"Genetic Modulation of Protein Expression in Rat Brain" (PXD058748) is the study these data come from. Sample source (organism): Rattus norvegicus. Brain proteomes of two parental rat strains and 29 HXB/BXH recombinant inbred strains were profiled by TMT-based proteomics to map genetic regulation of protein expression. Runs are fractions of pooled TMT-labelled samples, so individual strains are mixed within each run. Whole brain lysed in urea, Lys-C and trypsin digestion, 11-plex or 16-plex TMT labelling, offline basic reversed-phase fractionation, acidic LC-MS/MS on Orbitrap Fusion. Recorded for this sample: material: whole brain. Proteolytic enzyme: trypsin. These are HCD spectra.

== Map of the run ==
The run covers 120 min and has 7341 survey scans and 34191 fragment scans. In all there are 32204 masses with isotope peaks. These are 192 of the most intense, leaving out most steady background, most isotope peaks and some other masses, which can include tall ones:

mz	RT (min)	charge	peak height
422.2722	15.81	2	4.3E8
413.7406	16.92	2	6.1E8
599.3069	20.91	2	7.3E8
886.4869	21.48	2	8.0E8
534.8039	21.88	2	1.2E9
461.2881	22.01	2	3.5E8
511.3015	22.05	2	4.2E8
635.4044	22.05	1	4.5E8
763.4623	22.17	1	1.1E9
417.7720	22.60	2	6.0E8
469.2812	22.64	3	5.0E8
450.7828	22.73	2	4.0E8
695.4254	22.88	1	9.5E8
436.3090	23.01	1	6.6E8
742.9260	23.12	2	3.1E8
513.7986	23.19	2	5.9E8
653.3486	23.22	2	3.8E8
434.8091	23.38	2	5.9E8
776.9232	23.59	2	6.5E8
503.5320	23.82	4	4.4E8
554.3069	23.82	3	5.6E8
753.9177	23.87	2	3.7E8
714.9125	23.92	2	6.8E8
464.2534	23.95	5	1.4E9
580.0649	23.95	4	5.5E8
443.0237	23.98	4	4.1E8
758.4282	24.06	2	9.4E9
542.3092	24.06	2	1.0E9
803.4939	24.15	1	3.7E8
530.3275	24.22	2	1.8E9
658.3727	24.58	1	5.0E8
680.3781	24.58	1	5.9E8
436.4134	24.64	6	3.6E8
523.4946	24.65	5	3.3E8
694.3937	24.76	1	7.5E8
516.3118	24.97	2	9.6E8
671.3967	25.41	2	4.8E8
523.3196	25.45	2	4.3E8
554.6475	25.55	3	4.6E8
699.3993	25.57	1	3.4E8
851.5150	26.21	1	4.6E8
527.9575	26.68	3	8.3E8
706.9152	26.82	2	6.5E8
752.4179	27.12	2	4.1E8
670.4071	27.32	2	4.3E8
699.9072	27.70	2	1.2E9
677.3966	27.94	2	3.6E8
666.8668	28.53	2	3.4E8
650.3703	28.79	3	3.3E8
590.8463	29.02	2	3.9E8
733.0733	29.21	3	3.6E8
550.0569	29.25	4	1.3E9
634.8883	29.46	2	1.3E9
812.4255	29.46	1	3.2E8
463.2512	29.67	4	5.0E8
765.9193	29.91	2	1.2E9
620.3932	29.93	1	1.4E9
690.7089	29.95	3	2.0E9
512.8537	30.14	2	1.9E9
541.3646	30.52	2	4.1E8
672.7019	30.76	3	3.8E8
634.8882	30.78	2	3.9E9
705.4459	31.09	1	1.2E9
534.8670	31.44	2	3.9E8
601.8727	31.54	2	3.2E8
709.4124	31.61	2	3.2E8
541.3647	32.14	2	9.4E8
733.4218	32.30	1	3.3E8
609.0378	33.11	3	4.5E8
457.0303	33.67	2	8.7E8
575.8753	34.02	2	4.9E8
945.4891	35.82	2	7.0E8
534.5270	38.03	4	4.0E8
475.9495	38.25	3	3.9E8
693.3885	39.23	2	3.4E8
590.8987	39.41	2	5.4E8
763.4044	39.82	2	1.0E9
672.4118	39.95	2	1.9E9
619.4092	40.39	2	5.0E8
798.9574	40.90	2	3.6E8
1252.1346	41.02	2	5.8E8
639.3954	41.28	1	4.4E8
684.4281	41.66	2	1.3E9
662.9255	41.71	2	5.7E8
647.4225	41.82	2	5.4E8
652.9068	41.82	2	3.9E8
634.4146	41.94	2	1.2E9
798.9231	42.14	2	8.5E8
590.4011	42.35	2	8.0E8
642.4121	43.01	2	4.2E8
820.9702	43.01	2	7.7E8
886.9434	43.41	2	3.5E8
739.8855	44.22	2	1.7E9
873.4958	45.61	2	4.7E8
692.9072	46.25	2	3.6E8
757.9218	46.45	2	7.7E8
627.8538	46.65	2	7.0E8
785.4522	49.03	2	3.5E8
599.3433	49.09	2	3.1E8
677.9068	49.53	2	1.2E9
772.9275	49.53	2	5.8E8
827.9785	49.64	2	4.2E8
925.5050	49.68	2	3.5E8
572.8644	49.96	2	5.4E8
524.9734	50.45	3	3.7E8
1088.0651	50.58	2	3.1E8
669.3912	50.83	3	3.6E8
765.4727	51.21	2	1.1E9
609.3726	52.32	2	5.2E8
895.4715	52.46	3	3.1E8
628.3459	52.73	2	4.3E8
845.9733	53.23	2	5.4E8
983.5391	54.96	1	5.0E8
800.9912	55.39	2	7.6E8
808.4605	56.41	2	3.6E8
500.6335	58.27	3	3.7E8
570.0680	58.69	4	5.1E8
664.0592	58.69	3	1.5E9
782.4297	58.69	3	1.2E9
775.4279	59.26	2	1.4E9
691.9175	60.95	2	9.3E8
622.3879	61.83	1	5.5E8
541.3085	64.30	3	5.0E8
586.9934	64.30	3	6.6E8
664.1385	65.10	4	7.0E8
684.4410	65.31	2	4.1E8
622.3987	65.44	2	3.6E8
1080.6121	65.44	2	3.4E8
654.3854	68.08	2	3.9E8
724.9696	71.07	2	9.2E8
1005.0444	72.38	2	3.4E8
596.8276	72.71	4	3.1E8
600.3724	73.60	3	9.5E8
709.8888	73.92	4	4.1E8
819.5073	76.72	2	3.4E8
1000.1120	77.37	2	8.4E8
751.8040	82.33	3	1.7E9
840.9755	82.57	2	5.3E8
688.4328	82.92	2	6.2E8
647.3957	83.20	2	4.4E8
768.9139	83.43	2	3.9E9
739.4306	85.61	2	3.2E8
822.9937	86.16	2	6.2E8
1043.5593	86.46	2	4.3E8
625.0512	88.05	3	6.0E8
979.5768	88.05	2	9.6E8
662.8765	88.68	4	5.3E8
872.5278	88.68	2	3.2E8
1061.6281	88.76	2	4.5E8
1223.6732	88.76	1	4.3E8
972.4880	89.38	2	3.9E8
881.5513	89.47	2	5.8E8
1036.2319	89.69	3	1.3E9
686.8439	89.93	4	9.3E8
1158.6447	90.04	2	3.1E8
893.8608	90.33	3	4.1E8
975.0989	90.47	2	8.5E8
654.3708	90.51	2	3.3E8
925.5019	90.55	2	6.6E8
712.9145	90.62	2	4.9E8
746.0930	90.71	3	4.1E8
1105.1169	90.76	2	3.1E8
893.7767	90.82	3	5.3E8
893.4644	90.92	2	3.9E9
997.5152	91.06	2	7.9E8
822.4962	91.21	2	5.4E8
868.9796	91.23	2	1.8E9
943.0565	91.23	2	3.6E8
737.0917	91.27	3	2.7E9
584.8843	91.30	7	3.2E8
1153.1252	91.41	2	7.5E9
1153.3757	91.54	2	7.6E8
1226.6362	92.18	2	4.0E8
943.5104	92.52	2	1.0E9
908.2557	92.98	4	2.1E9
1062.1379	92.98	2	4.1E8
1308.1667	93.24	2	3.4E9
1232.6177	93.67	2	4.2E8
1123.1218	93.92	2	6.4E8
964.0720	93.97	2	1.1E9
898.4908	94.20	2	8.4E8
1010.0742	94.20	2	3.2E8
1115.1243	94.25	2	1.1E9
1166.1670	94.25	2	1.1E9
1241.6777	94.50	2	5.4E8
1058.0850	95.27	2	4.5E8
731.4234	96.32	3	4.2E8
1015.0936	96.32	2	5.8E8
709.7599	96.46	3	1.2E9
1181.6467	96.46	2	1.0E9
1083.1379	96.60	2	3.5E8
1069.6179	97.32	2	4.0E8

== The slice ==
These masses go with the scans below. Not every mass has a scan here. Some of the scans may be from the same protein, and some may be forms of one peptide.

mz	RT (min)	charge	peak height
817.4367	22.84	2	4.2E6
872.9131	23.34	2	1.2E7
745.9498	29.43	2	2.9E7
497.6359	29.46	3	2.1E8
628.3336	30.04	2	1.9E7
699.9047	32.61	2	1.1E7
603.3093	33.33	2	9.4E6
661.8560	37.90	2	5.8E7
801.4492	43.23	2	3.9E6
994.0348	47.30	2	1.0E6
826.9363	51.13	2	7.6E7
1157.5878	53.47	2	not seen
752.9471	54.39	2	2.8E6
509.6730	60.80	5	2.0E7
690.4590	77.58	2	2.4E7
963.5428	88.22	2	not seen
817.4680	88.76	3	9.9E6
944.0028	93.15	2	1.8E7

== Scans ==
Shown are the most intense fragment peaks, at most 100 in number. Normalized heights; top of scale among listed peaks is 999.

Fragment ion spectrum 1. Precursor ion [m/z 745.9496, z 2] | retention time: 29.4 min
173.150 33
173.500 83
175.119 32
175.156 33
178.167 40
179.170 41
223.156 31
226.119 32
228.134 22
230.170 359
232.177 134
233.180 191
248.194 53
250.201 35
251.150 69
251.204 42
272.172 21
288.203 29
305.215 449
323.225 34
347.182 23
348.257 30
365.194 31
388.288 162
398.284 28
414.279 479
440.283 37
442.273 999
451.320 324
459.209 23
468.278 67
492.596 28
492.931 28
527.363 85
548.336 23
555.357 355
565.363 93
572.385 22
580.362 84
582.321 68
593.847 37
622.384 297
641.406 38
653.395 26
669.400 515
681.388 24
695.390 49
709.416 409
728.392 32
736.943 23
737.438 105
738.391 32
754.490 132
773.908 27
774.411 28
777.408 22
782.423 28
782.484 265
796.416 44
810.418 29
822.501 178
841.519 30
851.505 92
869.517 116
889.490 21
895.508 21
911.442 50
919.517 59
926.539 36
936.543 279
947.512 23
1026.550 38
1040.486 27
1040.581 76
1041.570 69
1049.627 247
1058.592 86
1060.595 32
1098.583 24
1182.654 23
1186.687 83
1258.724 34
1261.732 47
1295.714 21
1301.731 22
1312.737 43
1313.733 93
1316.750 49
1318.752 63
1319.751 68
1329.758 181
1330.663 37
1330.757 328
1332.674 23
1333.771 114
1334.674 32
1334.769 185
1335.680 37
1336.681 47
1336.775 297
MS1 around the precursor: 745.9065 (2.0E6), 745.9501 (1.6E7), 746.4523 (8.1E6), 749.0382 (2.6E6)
Peptide call: [TMTpro]-HLNLSGNK[TMTpro]
Estimated confidence: 99%
Runners-up: n/a
Source protein: Acidic leucine-rich nuclear phosphoprotein 32 family member A (Anp32a, P49911)
Peak identities: 442.273 = b1; 669.400 = b3; 414.279 = a1; 305.215 = intact tag; 709.416 = y4; 555.357 = b2; 451.320 = y1; 622.384 = y3; 936.543 = y6; 782.484 = b4; 1049.627 = y7; 822.501 = y5; 754.490 = a4; 869.517 = b5; 737.438 = precursor-NH3²⁺; 565.363 = y2; 851.505 = b5-H2O; 527.363 = a2; 1040.581 = b7; 919.517 = y6-NH3; 641.406 = a3; 926.539 = b6; 841.519 = a5; 548.336 = y2-NH3; 736.943 = precursor-H2O²⁺; 228.134 = int(LN)

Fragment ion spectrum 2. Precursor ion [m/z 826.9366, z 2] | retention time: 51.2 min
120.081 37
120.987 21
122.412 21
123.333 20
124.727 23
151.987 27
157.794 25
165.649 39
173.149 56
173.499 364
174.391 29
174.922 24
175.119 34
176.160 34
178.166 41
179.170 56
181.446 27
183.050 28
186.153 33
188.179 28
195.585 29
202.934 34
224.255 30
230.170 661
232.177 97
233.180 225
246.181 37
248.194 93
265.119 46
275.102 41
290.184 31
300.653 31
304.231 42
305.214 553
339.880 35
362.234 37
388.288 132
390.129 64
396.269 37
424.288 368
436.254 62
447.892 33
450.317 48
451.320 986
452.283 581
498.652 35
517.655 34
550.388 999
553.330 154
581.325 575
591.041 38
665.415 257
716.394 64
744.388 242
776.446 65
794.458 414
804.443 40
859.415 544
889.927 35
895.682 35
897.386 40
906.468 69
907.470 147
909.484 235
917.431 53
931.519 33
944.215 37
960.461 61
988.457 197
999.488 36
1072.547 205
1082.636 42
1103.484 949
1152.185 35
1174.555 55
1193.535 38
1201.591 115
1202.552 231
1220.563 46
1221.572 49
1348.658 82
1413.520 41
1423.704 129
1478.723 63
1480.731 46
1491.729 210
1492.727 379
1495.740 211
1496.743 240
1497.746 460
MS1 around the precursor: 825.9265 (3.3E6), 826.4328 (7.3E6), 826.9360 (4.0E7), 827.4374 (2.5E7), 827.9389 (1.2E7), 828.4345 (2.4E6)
Peptide call: [TMTpro]-FEYDEDVK[TMTpro]
Estimated confidence: 99%
Runners-up: n/a
Source protein: Ubiquitin carboxyl-terminal hydrolase (Usp5, A6ILL7)
Peak identities: 550.388 = y2; 451.320 = y1; 1103.484 = b6; 452.283 = b1; 581.325 = b2; 305.214 = intact tag; 859.415 = b4; 794.458 = y4; 424.288 = a1; 665.415 = y3; 744.388 = b3; 909.484 = y5; 1202.552 = b7; 1072.547 = y6; 988.457 = b5; 553.330 = a2; 1201.591 = y7; 776.446 = y4-H2O; 716.394 = a3; 960.461 = a5; 1174.555 = a7; 120.081 = imm(F)

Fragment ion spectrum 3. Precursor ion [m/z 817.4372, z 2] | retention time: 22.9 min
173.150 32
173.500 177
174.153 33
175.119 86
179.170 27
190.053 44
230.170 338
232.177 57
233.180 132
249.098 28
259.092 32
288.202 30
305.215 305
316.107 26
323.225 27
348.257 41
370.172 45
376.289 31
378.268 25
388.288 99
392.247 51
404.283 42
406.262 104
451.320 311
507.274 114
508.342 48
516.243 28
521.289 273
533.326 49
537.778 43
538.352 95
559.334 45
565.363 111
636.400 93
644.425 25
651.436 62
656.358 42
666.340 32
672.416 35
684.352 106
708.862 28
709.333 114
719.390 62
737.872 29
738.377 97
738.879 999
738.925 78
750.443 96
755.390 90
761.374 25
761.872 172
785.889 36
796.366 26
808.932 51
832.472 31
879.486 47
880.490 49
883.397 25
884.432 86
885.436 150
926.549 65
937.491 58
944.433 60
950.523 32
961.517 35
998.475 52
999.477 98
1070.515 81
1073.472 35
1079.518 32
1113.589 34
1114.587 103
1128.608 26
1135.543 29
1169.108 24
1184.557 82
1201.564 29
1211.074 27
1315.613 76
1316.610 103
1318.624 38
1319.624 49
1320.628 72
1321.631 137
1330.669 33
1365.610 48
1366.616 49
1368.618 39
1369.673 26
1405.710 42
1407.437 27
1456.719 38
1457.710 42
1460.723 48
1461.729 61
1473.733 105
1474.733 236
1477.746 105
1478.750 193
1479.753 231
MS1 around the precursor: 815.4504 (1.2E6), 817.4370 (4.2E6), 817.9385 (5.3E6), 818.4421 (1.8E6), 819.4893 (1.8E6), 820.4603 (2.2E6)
Peptide call: [TMTpro]-TDYAENANK[TMTpro]
Estimated confidence: 99%
Runners-up: n/a
Source protein: Transmembrane protein with EGF-like and two follistatin-like domains 2 (Tmeff2, A0A8I6GGQ4)
Peak identities: 451.320 = y1; 305.215 = intact tag; 521.289 = b2; 565.363 = y2; 684.352 = b3; 406.262 = b1; 750.443 = y4; 636.400 = y3; 755.390 = b4; 884.432 = b5; 998.475 = b6; 808.932 = precursor-NH3²⁺; 880.490 = y5 13C; 879.486 = y5; 656.358 = a3; 1113.589 = y7; 950.523 = y6; 666.340 = b3-H2O; 378.268 = a1

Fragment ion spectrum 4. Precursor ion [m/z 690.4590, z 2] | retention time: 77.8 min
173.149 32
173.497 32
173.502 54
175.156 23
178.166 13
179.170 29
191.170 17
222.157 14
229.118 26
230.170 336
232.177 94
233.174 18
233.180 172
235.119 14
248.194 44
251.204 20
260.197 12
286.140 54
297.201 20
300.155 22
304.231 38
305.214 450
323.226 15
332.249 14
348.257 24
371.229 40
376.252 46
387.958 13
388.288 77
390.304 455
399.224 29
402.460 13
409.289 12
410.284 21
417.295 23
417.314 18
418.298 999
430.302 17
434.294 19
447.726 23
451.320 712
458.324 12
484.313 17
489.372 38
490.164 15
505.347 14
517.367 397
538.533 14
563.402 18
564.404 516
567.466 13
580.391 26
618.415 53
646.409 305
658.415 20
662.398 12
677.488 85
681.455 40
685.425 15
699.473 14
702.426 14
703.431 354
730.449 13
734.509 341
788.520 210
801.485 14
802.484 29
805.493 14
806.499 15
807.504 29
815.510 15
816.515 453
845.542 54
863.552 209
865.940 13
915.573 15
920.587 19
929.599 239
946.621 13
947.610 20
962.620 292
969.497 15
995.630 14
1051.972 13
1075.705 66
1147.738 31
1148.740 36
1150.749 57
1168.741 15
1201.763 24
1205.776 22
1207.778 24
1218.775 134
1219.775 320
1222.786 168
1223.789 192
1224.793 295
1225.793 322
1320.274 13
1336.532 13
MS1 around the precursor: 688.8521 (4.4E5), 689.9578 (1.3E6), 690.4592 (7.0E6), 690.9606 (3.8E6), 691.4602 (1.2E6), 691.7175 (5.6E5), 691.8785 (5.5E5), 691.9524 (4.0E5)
Peptide call: [TMTpro]-IVEGILK[TMTpro]
Estimated confidence: 85%
Runners-up: n/a
Source protein: Elongin-B (Elob, P62870)
Peak identities: 418.298 = b1; 451.320 = y1; 564.404 = y2; 390.304 = a1; 816.515 = b5; 305.214 = intact tag; 517.367 = b2; 703.431 = b4; 734.509 = y4; 646.409 = b3; 962.620 = y6; 929.599 = b6; 788.520 = a5; 863.552 = y5; 677.488 = y3; 845.542 = y5-H2O; 286.140 = int(VEG); 618.415 = a3; 681.455 = precursor-H2O²⁺; 489.372 = a2; 399.224 = int(VEGI); 229.118 = int(VE); 300.155 = int(EGI); 434.294 = y1-NH3; 685.425 = b4-H2O

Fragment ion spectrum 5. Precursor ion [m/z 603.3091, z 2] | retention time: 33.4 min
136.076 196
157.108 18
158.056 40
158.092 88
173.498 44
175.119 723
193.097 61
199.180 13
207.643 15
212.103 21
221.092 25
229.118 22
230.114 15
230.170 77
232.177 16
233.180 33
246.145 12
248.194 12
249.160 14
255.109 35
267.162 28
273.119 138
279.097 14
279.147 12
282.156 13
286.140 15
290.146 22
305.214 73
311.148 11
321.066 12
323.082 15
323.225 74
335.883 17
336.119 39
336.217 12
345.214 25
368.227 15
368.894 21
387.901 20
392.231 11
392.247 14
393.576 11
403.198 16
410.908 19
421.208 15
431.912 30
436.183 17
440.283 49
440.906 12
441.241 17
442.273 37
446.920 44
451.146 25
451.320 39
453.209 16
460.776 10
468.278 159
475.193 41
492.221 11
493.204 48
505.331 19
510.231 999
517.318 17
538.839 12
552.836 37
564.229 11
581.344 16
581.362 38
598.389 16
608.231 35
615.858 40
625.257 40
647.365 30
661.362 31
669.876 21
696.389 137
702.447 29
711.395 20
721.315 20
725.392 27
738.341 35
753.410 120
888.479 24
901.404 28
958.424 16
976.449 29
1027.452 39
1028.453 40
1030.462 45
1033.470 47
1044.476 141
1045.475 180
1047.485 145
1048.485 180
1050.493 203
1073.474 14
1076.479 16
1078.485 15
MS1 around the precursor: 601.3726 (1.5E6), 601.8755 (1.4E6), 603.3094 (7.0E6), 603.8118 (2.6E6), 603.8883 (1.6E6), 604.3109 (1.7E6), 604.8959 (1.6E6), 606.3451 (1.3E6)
Peptide call: [TMTpro]-YLDGYDR
Estimated confidence: 99%
Runners-up: n/a
Source protein: Acidic leucine-rich nuclear phosphoprotein 32 family member A (Anp32a, P49911) (or a close relative)
Peak identities: 510.231 = y4; 175.119 = y1; 136.076 = imm(Y); 468.278 = b1; 273.119 = y2-NH3; 696.389 = b3; 753.410 = b4; 158.092 = y1-NH3; 305.214 = intact tag; 193.097 = int(GY-CO); 440.283 = a1; 493.204 = y4-NH3; 625.257 = y5; 336.119 = int(DGY); 581.362 = b2; 608.231 = y5-NH3; 738.341 = y6; 221.092 = int(GY); 451.146 = int(DGYD); 290.146 = y2; 229.118 = int(LD); 721.315 = y6-NH3; 157.108 = y1-H2O; 436.183 = y3-NH3; 453.209 = y3; 286.140 = int(LDG); 279.097 = int(YD); 492.221 = y4-H2O

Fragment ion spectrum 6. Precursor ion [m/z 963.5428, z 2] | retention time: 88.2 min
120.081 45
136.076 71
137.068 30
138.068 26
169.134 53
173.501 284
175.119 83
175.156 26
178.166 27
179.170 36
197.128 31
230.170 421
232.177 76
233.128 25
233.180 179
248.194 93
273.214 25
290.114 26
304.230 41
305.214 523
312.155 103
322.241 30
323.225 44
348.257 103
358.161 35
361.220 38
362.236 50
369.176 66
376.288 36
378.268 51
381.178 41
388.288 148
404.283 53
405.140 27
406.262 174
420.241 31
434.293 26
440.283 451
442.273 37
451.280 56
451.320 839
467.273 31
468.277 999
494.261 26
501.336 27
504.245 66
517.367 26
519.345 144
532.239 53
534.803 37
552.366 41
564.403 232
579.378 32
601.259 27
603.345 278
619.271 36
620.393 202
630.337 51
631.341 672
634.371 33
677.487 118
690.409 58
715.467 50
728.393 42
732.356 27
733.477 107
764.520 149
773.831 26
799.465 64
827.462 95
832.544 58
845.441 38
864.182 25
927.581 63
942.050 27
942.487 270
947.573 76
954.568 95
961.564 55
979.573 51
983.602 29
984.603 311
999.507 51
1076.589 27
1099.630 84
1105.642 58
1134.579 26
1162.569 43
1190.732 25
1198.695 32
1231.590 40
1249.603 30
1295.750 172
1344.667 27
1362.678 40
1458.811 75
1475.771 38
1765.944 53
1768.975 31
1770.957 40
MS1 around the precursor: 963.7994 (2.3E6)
Peptide call: [TMTpro]-YYPVDGYSLLK[TMTpro]
Estimated confidence: 99%
Runners-up: n/a
Source protein: Isoform 2 of Ankyrin repeat and sterile alpha motif domain-containing protein 1B (Anks1b, P0C6S7-2) (or a close relative)
Peak identities: 468.277 = b1; 451.320 = y1; 631.341 = b2; 305.214 = intact tag; 440.283 = a1; 984.603 = y6; 603.345 = a2; 942.487 = b5; 564.403 = y2; 1295.750 = y9; 764.520 = y4; 677.487 = y3; 312.155 = int(PVD); 827.462 = b4; 1099.630 = y7; 1458.811 = y10; 136.076 = imm(Y); 369.176 = int(PVDG); 799.465 = a4; 927.581 = y5; 532.239 = int(PVDGY); 169.134 = int(PV-CO); 999.507 = b6; 1162.569 = b7; 728.393 = b3; 1362.678 = b9; 1231.590 = b8-H2O; 1475.771 = b10; 619.271 = int(PVDGYS); 1198.695 = y8; 197.128 = int(PV); 1249.603 = b8; 1344.667 = b9-H2O; 434.293 = y1-NH3; 1134.579 = a7

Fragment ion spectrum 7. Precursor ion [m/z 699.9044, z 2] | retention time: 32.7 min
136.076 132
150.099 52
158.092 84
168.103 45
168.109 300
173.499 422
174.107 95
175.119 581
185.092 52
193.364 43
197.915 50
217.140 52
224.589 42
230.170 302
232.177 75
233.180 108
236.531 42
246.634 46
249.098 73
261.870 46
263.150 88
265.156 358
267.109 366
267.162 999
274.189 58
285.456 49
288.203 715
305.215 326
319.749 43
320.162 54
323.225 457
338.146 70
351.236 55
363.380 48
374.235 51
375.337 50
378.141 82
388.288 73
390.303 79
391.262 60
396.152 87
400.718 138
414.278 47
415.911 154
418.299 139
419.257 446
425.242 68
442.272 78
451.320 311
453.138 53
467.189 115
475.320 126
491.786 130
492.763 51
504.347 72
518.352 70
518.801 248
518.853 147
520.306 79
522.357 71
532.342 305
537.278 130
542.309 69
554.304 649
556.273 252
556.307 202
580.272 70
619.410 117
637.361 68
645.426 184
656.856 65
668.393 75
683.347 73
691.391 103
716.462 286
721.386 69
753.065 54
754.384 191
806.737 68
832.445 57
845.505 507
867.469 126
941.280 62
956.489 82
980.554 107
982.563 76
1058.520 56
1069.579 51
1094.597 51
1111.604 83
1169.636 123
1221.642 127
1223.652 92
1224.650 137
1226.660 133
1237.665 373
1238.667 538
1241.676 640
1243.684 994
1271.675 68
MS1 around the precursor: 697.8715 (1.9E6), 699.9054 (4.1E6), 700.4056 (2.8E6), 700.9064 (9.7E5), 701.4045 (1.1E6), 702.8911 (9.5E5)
Peptide call: [TMTpro]-NIIAEHEIR
Estimated confidence: 99%
Runners-up: n/a
Source protein: Isoform 2 of Ankyrin repeat and sterile alpha motif domain-containing protein 1B (Anks1b, P0C6S7-2) (or a close relative)
Peak identities: 288.203 = y2; 554.304 = y4; 175.119 = y1; 845.505 = b5; 419.257 = b1; 305.215 = intact tag; 532.342 = b2; 716.462 = b4; 556.307 = b7²⁺; 754.384 = y6; 645.426 = b3; 537.278 = y4-NH3; 491.786 = b6²⁺; 867.469 = y7; 467.189 = int(AEHE); 980.554 = y8; 691.391 = precursor-NH3²⁺; 396.152 = int(EHE); 158.092 = y1-NH3; 1111.604 = b7; 378.141 = int(EHE-H2O); 982.563 = b6; 683.347 = y5; 504.347 = a2; 338.146 = int(AEH); 391.262 = a1

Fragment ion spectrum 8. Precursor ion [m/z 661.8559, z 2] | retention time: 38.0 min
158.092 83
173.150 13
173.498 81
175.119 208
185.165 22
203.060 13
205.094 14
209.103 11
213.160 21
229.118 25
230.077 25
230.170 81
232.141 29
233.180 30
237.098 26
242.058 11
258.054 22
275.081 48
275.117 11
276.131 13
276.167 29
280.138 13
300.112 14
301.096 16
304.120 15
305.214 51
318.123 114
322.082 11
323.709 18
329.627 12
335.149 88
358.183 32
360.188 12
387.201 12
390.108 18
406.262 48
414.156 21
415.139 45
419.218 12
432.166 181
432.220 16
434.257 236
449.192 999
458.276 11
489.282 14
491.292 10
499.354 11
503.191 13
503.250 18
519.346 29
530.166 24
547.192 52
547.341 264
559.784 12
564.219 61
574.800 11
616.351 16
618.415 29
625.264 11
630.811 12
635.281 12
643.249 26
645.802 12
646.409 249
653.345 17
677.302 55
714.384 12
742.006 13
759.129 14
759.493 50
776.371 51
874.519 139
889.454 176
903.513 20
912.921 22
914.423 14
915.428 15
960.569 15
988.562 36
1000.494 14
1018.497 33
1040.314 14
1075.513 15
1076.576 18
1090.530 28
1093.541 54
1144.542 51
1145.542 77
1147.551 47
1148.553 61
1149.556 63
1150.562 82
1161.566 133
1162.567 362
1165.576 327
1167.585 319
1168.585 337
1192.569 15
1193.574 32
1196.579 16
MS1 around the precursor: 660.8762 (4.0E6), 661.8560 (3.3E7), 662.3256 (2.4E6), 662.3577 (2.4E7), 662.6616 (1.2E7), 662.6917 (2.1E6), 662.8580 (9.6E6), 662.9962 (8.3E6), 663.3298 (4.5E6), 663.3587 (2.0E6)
Peptide call: [TMTpro]-ELVLDNC[Carbamidomethyl]R
Estimated confidence: 99%
Runners-up: n/a
Source protein: Acidic leucine-rich nuclear phosphoprotein 32 family member A (Anp32a, P49911)
Peak identities: 449.192 = y3; 547.341 = b2; 646.409 = b3; 434.257 = b1; 175.119 = y1; 432.166 = y3-NH3; 889.454 = y7; 874.519 = b5; 318.123 = y2-NH3; 335.149 = y2; 158.092 = y1-NH3; 564.219 = y4; 677.302 = y5; 547.192 = y4-NH3; 776.371 = y6; 305.214 = intact tag; 759.493 = b4; 275.081 = int(NC[Carbamidomethyl]); 406.262 = a1; 988.562 = b6; 519.346 = a2; 618.415 = a3; 229.118 = int(LD); 230.077 = int(DN); 185.165 = int(LV-CO); 213.160 = int(LV); 390.108 = int(DNC[Carbamidomethyl]); 653.345 = precursor-NH3²⁺; 960.569 = a6; 503.191 = int(LDNC[Carbamidomethyl])

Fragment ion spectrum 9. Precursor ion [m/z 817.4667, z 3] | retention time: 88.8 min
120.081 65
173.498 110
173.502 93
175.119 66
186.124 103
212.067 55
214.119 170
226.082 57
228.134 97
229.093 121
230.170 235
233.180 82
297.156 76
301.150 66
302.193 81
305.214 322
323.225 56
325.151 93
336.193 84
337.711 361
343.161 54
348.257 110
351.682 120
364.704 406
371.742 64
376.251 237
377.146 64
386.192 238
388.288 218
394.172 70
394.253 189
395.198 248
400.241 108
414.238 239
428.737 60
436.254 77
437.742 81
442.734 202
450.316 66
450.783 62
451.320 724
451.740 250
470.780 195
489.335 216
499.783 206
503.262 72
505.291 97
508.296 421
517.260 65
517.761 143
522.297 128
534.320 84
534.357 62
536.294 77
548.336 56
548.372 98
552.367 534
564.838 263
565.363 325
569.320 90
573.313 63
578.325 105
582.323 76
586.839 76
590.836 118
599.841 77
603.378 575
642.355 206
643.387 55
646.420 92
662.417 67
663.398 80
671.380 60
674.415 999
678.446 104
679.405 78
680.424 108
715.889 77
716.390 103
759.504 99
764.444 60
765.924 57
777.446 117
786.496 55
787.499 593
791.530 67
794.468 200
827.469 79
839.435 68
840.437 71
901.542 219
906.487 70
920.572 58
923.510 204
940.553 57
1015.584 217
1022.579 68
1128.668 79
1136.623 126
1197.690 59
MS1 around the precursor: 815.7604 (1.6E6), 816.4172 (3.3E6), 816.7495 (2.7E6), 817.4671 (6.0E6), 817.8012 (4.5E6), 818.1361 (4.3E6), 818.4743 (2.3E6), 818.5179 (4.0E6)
Peptide call: [TMTpro]-ALNALNNLSVNVENQTK[TMTpro]
Estimated confidence: 99%
Runners-up: n/a
Source protein: Armadillo repeat-containing protein 10 (Armc10, B1WBW4)
Peak identities: 674.415 = b4; 451.320 = y1; 787.499 = b5; 603.378 = b3; 552.367 = y2; 305.214 = intact tag; 376.251 = b1; 901.542 = b6; 1015.584 = b7; 489.335 = b2; 923.510 = y5; 794.468 = y4; 1136.623 = y7; 777.446 = y4-NH3; 348.257 = a1; 680.424 = y3; 759.504 = a5; 325.151 = int(NVE-H2O); 646.420 = a4; 663.398 = y3-NH3; 1128.668 = b8; 906.487 = y5-NH3; 1022.579 = y6; 662.417 = y3-H2O; 301.150 = int(SVN); 534.357 = y2-H2O; 1197.690 = b9-H2O; 343.161 = int(NVE)

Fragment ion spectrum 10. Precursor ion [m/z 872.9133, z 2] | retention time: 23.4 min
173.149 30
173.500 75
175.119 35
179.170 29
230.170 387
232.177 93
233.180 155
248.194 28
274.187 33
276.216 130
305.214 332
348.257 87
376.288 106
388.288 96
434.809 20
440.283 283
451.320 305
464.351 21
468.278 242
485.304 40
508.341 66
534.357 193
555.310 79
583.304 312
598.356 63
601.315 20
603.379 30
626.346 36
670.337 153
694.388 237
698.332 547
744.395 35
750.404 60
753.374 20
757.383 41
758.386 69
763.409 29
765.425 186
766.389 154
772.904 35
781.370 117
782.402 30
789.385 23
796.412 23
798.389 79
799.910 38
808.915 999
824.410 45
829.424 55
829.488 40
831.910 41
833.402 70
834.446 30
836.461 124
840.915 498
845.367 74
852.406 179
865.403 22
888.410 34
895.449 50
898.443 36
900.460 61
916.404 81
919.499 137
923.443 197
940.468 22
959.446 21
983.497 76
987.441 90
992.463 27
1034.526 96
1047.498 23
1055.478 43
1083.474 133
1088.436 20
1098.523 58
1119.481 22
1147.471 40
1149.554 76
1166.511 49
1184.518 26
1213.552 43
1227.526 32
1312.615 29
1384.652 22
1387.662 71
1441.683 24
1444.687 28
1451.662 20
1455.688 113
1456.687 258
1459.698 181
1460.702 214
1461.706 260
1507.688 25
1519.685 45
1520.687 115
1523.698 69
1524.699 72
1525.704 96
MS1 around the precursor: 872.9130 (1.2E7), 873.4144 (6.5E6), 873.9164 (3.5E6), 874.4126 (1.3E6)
Peptide call: [TMTpro]-YDDM[Oxidation]AAC[Carbamidomethyl]M[Oxidation]K[TMTpro]
Estimated confidence: 99%
Runners-up: n/a
Source protein: 14-3-3 protein zeta/delta (Ywhaz, P63102)
Peak identities: 698.332 = b3; 840.915 = precursor-CH4SO²⁺; 305.214 = intact tag; 583.304 = b2; 451.320 = y1; 440.283 = a1; 468.278 = b1; 694.388 = y3-CH4SO; 923.443 = b6-CH4SO; 534.357 = y2-CH4SO; 765.425 = y4-CH4SO; 852.406 = b5-CH4SO; 670.337 = a3; 1083.474 = b7-CH4SO; 836.461 = y5-CH4SO; 781.370 = b4-CH4SO; 987.441 = b6; 916.404 = b5; 555.310 = a2; 983.497 = y6-CH4SO; 845.367 = b4; 758.386 = y3; 598.356 = y2; 900.460 = y5; 1098.523 = y7-CH4SO; 829.424 = y4; 1213.552 = y8-CH4SO; 1147.471 = b7; 888.410 = a5; 1047.498 = y6; 1119.481 = a7; 959.446 = a6

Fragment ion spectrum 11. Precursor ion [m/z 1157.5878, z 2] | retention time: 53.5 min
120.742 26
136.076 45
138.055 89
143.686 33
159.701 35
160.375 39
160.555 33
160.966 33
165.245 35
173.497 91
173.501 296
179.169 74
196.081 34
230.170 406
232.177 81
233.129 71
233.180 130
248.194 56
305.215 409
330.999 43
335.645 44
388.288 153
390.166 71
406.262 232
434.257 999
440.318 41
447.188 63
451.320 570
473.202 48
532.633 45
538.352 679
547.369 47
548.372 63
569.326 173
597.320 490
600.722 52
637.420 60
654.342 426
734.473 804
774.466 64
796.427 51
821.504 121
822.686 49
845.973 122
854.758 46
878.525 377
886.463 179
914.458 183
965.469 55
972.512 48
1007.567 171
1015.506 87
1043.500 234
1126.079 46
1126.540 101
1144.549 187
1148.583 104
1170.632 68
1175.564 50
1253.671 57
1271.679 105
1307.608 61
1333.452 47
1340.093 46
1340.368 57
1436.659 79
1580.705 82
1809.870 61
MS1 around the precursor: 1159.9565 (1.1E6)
Peptide call: [TMTpro]-EYGPYETYEGSPVSK[TMTpro]
Estimated confidence: 99%
Runners-up: n/a
Source protein: Ribonucleoside-diphosphate reductase (Rrm1, A0A8I5Y915)
Peak identities: 434.257 = b1; 734.473 = y4; 538.352 = y2; 451.320 = y1; 597.320 = b2; 654.342 = b3; 305.215 = intact tag; 878.525 = y6; 1043.500 = b6; 406.262 = a1; 1144.549 = b7; 914.458 = b5; 886.463 = a5; 569.326 = a2; 1007.567 = y7; 821.504 = y5; 1271.679 = y9; 1148.583 = precursor-H2O²⁺; 1126.540 = b7-H2O; 1015.506 = a6; 1580.705 = b11; 1436.659 = b9; 390.166 = int(PYE); 1170.632 = y8; 447.188 = int(GPYE); 1307.608 = b8; 637.420 = y3; 1253.671 = y9-H2O; 136.076 = imm(Y)

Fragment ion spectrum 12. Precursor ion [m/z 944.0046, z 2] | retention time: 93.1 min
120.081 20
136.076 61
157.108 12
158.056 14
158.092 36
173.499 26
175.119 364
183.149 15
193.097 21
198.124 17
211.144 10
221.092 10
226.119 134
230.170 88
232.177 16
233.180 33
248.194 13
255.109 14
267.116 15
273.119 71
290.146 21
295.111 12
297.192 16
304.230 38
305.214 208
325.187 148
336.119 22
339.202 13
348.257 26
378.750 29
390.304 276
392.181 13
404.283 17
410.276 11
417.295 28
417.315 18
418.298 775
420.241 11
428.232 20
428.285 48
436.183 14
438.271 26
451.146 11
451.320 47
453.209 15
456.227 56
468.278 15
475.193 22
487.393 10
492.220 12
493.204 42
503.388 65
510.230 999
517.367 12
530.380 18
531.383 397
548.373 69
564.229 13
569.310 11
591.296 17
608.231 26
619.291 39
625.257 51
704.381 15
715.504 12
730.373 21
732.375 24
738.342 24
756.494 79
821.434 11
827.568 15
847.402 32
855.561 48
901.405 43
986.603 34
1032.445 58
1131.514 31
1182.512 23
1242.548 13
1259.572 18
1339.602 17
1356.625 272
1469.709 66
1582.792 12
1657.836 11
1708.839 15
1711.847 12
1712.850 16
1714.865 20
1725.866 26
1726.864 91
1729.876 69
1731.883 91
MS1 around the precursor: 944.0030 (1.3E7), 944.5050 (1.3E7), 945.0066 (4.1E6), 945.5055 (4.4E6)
Relative to scan 5, the neutral mass is about 681.39 Da heavier. Shared peaks include that scan's y1, y2, y3, y4, y5 and y6.
Peptide call: [TMTpro]-LLPQVMYLDGYDR
Estimated confidence: 99%
Runners-up: n/a
Source protein: Acidic leucine-rich nuclear phosphoprotein 32 family member A (Anp32a, P49911)
Peak identities: 510.230 = y4; 418.298 = b1; 531.383 = b2; 175.119 = y1; 390.304 = a1; 1356.625 = y11; 305.214 = intact tag; 325.187 = int(PQV); 226.119 = int(PQ); 756.494 = b4; 273.119 = y2-NH3; 1469.709 = y12; 503.388 = a2; 136.076 = imm(Y); 1032.445 = y8; 456.227 = int(PQVM); 625.257 = y5; 855.561 = b5; 901.405 = y7; 493.204 = y4-NH3; 619.291 = int(PQVMY); 158.092 = y1-NH3; 986.603 = b6; 1131.514 = y9; 608.231 = y5-NH3; 438.271 = int(LPQV); 738.342 = y6; 732.375 = int(PQVMYL); 336.119 = int(DGY); 290.146 = y2; 193.097 = int(GY-CO); 1259.572 = y10; 198.124 = int(PQ-CO); 1339.602 = y11-NH3; 827.568 = a5; 183.149 = int(LP-CO); 267.116 = int(MY-CO); 453.209 = y3; 436.183 = y3-NH3; 392.181 = int(YLD); 339.202 = int(LPQ); 1242.548 = y10-NH3; 492.220 = y4-H2O; 295.111 = int(MY); 157.108 = y1-H2O; 451.146 = int(DGYD); 211.144 = int(LP); 221.092 = int(GY)

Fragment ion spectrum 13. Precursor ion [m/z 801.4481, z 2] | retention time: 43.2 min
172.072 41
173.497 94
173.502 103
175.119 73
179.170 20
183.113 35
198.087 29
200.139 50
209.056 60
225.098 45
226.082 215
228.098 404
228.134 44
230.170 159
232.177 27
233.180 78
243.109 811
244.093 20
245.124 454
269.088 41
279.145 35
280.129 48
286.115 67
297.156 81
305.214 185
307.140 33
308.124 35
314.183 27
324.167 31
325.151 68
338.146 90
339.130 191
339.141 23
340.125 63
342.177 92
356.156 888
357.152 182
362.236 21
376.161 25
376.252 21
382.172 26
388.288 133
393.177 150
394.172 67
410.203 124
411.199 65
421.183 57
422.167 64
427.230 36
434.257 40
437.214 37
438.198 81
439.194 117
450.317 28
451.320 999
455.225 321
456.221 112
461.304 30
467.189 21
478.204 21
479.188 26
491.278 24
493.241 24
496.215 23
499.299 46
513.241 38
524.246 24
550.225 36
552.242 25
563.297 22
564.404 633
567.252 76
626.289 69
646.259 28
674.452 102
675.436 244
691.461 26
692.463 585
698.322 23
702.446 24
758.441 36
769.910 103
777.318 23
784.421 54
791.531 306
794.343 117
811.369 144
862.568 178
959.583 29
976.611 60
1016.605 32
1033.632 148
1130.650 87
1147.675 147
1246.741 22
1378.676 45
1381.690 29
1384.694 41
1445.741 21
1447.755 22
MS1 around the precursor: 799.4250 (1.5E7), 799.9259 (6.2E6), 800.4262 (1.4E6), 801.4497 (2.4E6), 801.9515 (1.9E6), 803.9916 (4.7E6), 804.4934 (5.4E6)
Peptide call: [Acetyl]-ANQVNGNAVQLK[TMTpro]
Estimated confidence: 99%
Runners-up: n/a
Source protein: Heterogeneous nuclear ribonucleoprotein Q (Hnrnpr, Q566E4)
Peak identities: 451.320 = y1; 356.156 = b3; 243.109 = int(NQ); 564.404 = y2; 692.463 = y3; 228.098 = b2; 455.225 = b4; 791.531 = y4; 675.436 = y3-NH3; 339.130 = b3-NH3; 305.214 = intact tag; 357.152 = int(NGNA); 862.568 = y5; 1033.632 = y7; 1147.675 = y8; 811.369 = b8; 794.343 = b8-NH3; 456.221 = int(NQVN); 674.452 = y3-H2O; 342.177 = int(NQV); 338.146 = b3-H2O; 1130.650 = y8-NH3; 438.198 = b4-NH3; 626.289 = b6; 286.115 = int(NGN); 976.611 = y6; 200.139 = int(QV-CO); 228.134 = int(QV); 172.072 = int(NG); 437.214 = b4-H2O; 427.230 = a4; 1016.605 = y7-NH3; 959.583 = y6-NH3; 552.242 = b5-NH3; 1246.741 = y9

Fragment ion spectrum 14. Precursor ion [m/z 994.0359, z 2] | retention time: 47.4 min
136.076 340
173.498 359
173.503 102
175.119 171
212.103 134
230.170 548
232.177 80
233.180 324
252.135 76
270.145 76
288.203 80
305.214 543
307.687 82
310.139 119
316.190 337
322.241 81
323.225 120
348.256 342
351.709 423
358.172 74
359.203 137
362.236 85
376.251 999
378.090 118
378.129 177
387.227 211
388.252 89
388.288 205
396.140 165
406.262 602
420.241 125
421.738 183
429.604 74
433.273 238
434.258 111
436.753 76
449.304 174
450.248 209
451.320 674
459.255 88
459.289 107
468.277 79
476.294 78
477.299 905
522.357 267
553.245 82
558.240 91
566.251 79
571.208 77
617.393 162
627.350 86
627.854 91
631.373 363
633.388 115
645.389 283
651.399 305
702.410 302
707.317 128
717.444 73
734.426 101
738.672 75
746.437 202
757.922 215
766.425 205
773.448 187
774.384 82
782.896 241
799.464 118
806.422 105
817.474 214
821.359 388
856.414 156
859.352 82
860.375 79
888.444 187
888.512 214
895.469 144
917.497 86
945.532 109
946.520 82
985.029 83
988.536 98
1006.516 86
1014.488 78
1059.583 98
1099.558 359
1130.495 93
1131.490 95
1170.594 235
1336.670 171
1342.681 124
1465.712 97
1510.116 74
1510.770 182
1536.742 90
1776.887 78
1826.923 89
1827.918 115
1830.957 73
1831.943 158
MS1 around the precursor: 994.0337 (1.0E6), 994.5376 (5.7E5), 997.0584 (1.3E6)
Peptide call: [TMTpro]-ATPATAAGFEDEAK[TMTpro]
Estimated confidence: 99%
Runners-up: n/a
Source protein: Sterol regulatory element-binding protein 2 (Srebf2, Q3T1I5)
Peak identities: 376.251 = b1; 477.299 = b2; 451.320 = y1; 305.214 = intact tag; 1099.558 = y7; 348.256 = a1; 651.399 = y3; 645.389 = b4; 522.357 = y2; 1170.594 = y8; 888.512 = b7; 817.474 = b6; 766.425 = y4; 746.437 = b5; 1510.770 = y12; 449.304 = a2; 1336.670 = b11; 617.393 = a4; 895.469 = y5; 1342.681 = y10; 799.464 = b6-H2O; 633.388 = y3-H2O; 945.532 = b8; 459.289 = b2-H2O; 1465.712 = b12; 1536.742 = b13; 985.029 = precursor-H2O²⁺; 252.135 = int(TPA-H2O); 270.145 = int(TPA)

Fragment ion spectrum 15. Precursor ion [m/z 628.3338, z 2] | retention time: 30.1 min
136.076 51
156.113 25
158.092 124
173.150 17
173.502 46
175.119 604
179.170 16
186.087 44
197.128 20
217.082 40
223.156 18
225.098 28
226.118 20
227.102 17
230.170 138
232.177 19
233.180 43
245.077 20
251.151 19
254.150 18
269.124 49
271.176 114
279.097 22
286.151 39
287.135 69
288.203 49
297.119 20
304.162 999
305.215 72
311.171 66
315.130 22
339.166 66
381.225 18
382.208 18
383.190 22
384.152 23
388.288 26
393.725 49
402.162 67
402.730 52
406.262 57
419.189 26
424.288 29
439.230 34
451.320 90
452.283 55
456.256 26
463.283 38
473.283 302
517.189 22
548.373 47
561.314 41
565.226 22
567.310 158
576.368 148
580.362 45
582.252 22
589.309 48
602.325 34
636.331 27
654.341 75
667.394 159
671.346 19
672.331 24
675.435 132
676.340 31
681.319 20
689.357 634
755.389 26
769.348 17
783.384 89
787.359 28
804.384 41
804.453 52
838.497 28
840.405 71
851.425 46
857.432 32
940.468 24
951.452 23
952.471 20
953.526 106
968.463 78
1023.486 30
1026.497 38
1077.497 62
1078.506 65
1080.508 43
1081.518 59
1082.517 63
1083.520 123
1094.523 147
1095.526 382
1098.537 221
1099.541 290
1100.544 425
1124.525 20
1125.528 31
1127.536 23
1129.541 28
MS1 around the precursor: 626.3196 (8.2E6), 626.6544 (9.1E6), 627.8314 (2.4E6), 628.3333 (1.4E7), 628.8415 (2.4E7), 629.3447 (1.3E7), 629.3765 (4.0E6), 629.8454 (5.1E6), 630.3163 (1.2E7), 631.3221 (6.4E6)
Peptide call: [TMTpro]-FDSEGQLR
Estimated confidence: 99%
Runners-up: n/a
Source protein: Phosphoenolpyruvate carboxykinase [GTP], mitochondrial (Pck2, F1LQJ7)
Peak identities: 689.357 = y6; 175.119 = y1; 473.283 = y4; 567.310 = b2; 158.092 = y1-NH3; 271.176 = y2-NH3; 783.384 = b4; 968.463 = b6; 654.341 = b3; 305.215 = intact tag; 840.405 = b5; 402.162 = int(SEGQ); 452.283 = b1; 288.203 = y2; 804.384 = y7; 602.325 = y5; 424.288 = a1; 787.359 = y7-NH3; 636.331 = b3-H2O; 456.256 = y4-NH3; 755.389 = a4; 672.331 = y6-NH3; 940.468 = a6; 315.130 = int(EGQ); 297.119 = int(EGQ-H2O); 671.346 = y6-H2O
Likely interfering peptide: [TMTpro]-TGLVYDER [z=2] - 304.162 = y2; 419.189 = y3; 463.283 = b2; 576.368 = b3; 582.252 = y4; 675.435 = b4; 681.319 = y5; 838.497 = b5; 851.425 = y7; 953.526 = b6

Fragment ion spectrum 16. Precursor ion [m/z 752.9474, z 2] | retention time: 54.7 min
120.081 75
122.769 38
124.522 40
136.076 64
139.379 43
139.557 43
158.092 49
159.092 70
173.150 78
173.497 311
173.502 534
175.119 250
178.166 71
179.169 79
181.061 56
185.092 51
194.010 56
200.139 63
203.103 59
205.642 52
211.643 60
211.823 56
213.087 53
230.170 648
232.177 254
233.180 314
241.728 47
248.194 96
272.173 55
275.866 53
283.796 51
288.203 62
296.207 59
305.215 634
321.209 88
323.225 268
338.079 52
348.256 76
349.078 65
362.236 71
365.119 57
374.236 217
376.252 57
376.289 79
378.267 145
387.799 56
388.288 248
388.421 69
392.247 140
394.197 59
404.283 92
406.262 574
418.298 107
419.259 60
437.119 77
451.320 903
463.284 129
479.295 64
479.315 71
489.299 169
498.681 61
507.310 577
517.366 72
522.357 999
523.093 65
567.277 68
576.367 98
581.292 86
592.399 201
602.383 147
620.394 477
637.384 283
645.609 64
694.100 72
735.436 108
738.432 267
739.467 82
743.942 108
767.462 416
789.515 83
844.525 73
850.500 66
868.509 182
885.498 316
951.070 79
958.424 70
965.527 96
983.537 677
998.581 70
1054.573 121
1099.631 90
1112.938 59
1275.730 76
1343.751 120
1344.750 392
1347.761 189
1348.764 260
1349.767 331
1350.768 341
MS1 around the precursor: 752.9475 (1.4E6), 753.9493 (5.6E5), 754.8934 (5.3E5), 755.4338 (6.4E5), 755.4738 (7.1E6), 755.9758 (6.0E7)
Peptide call: [TMTpro]-TTIFTDAK[TMTpro]
Estimated confidence: 99%
Runners-up: n/a
Source protein: Elongin-B (Elob, P62870)
Peak identities: 522.357 = y2; 451.320 = y1; 983.537 = b6; 305.215 = intact tag; 507.310 = b2; 406.262 = b1; 620.394 = b3; 767.462 = b4; 885.498 = y5; 637.384 = y3; 738.432 = y4; 592.399 = a3; 868.509 = b5; 489.299 = b2-H2O; 602.383 = b3-H2O; 378.267 = a1; 1054.573 = b7; 743.942 = precursor-H2O²⁺; 965.527 = b6-H2O; 1099.631 = y7; 739.467 = a4; 120.081 = imm(F); 479.315 = a2; 998.581 = y6; 850.500 = b5-H2O

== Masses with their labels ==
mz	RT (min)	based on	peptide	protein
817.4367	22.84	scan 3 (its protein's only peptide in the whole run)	[TMTpro]-TDYAENANK[TMTpro]	Tmeff2 (rests on one peptide)
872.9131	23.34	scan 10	[TMTpro]-YDDM[Oxidation]AAC[Carbamidomethyl]M[Oxidation]K[TMTpro]	Ywhaz
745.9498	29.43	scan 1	[TMTpro]-HLNLSGNK[TMTpro]	Anp32a
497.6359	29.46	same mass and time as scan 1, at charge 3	[TMTpro]-HLNLSGNK[TMTpro]	Anp32a
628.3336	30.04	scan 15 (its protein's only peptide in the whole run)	[TMTpro]-FDSEGQLR	Pck2 (rests on one peptide)
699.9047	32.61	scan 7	[TMTpro]-NIIAEHEIR	Anks1b (or a close relative)
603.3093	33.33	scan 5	[TMTpro]-YLDGYDR	Anp32a (or a close relative)
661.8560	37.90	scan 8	[TMTpro]-ELVLDNC[Carbamidomethyl]R	Anp32a
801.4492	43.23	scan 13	[Acetyl]-ANQVNGNAVQLK[TMTpro]	Hnrnpr
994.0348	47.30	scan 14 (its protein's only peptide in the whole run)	[TMTpro]-ATPATAAGFEDEAK[TMTpro]	Srebf2 (rests on one peptide)
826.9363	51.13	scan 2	[TMTpro]-FEYDEDVK[TMTpro]	Usp5
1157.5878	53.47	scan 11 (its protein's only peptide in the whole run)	[TMTpro]-EYGPYETYEGSPVSK[TMTpro]	Rrm1 (rests on one peptide)
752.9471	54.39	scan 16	[TMTpro]-TTIFTDAK[TMTpro]	Elob
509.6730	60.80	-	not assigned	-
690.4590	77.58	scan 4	[TMTpro]-IVEGILK[TMTpro]	Elob
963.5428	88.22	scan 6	[TMTpro]-YYPVDGYSLLK[TMTpro]	Anks1b (or a close relative)
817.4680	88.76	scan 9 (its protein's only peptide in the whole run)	[TMTpro]-ALNALNNLSVNVENQTK[TMTpro]	Armc10 (rests on one peptide)
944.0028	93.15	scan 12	[TMTpro]-LLPQVMYLDGYDR	Anp32a

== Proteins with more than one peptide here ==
- Scans 1, 5, 8 and 12: 4 peptides of Acidic leucine-rich nuclear phosphoprotein 32 family member A (Anp32a, P49911). These scans cover residues 21-28, 92-99 and 138-150 of its 247 residues. 1 of the peptides could also come from a close relative.
- Scans 4 and 16: 2 peptides of Elongin-B (Elob, P62870). These scans cover residues 12-19 and 30-36 of its 118 residues.
- Scans 6 and 7: 2 peptides of Isoform 2 of Ankyrin repeat and sterile alpha motif domain-containing protein 1B (Anks1b, P0C6S7-2). These scans cover residues 14-24 and 289-297 of its 426 residues. Each could also come from a close relative.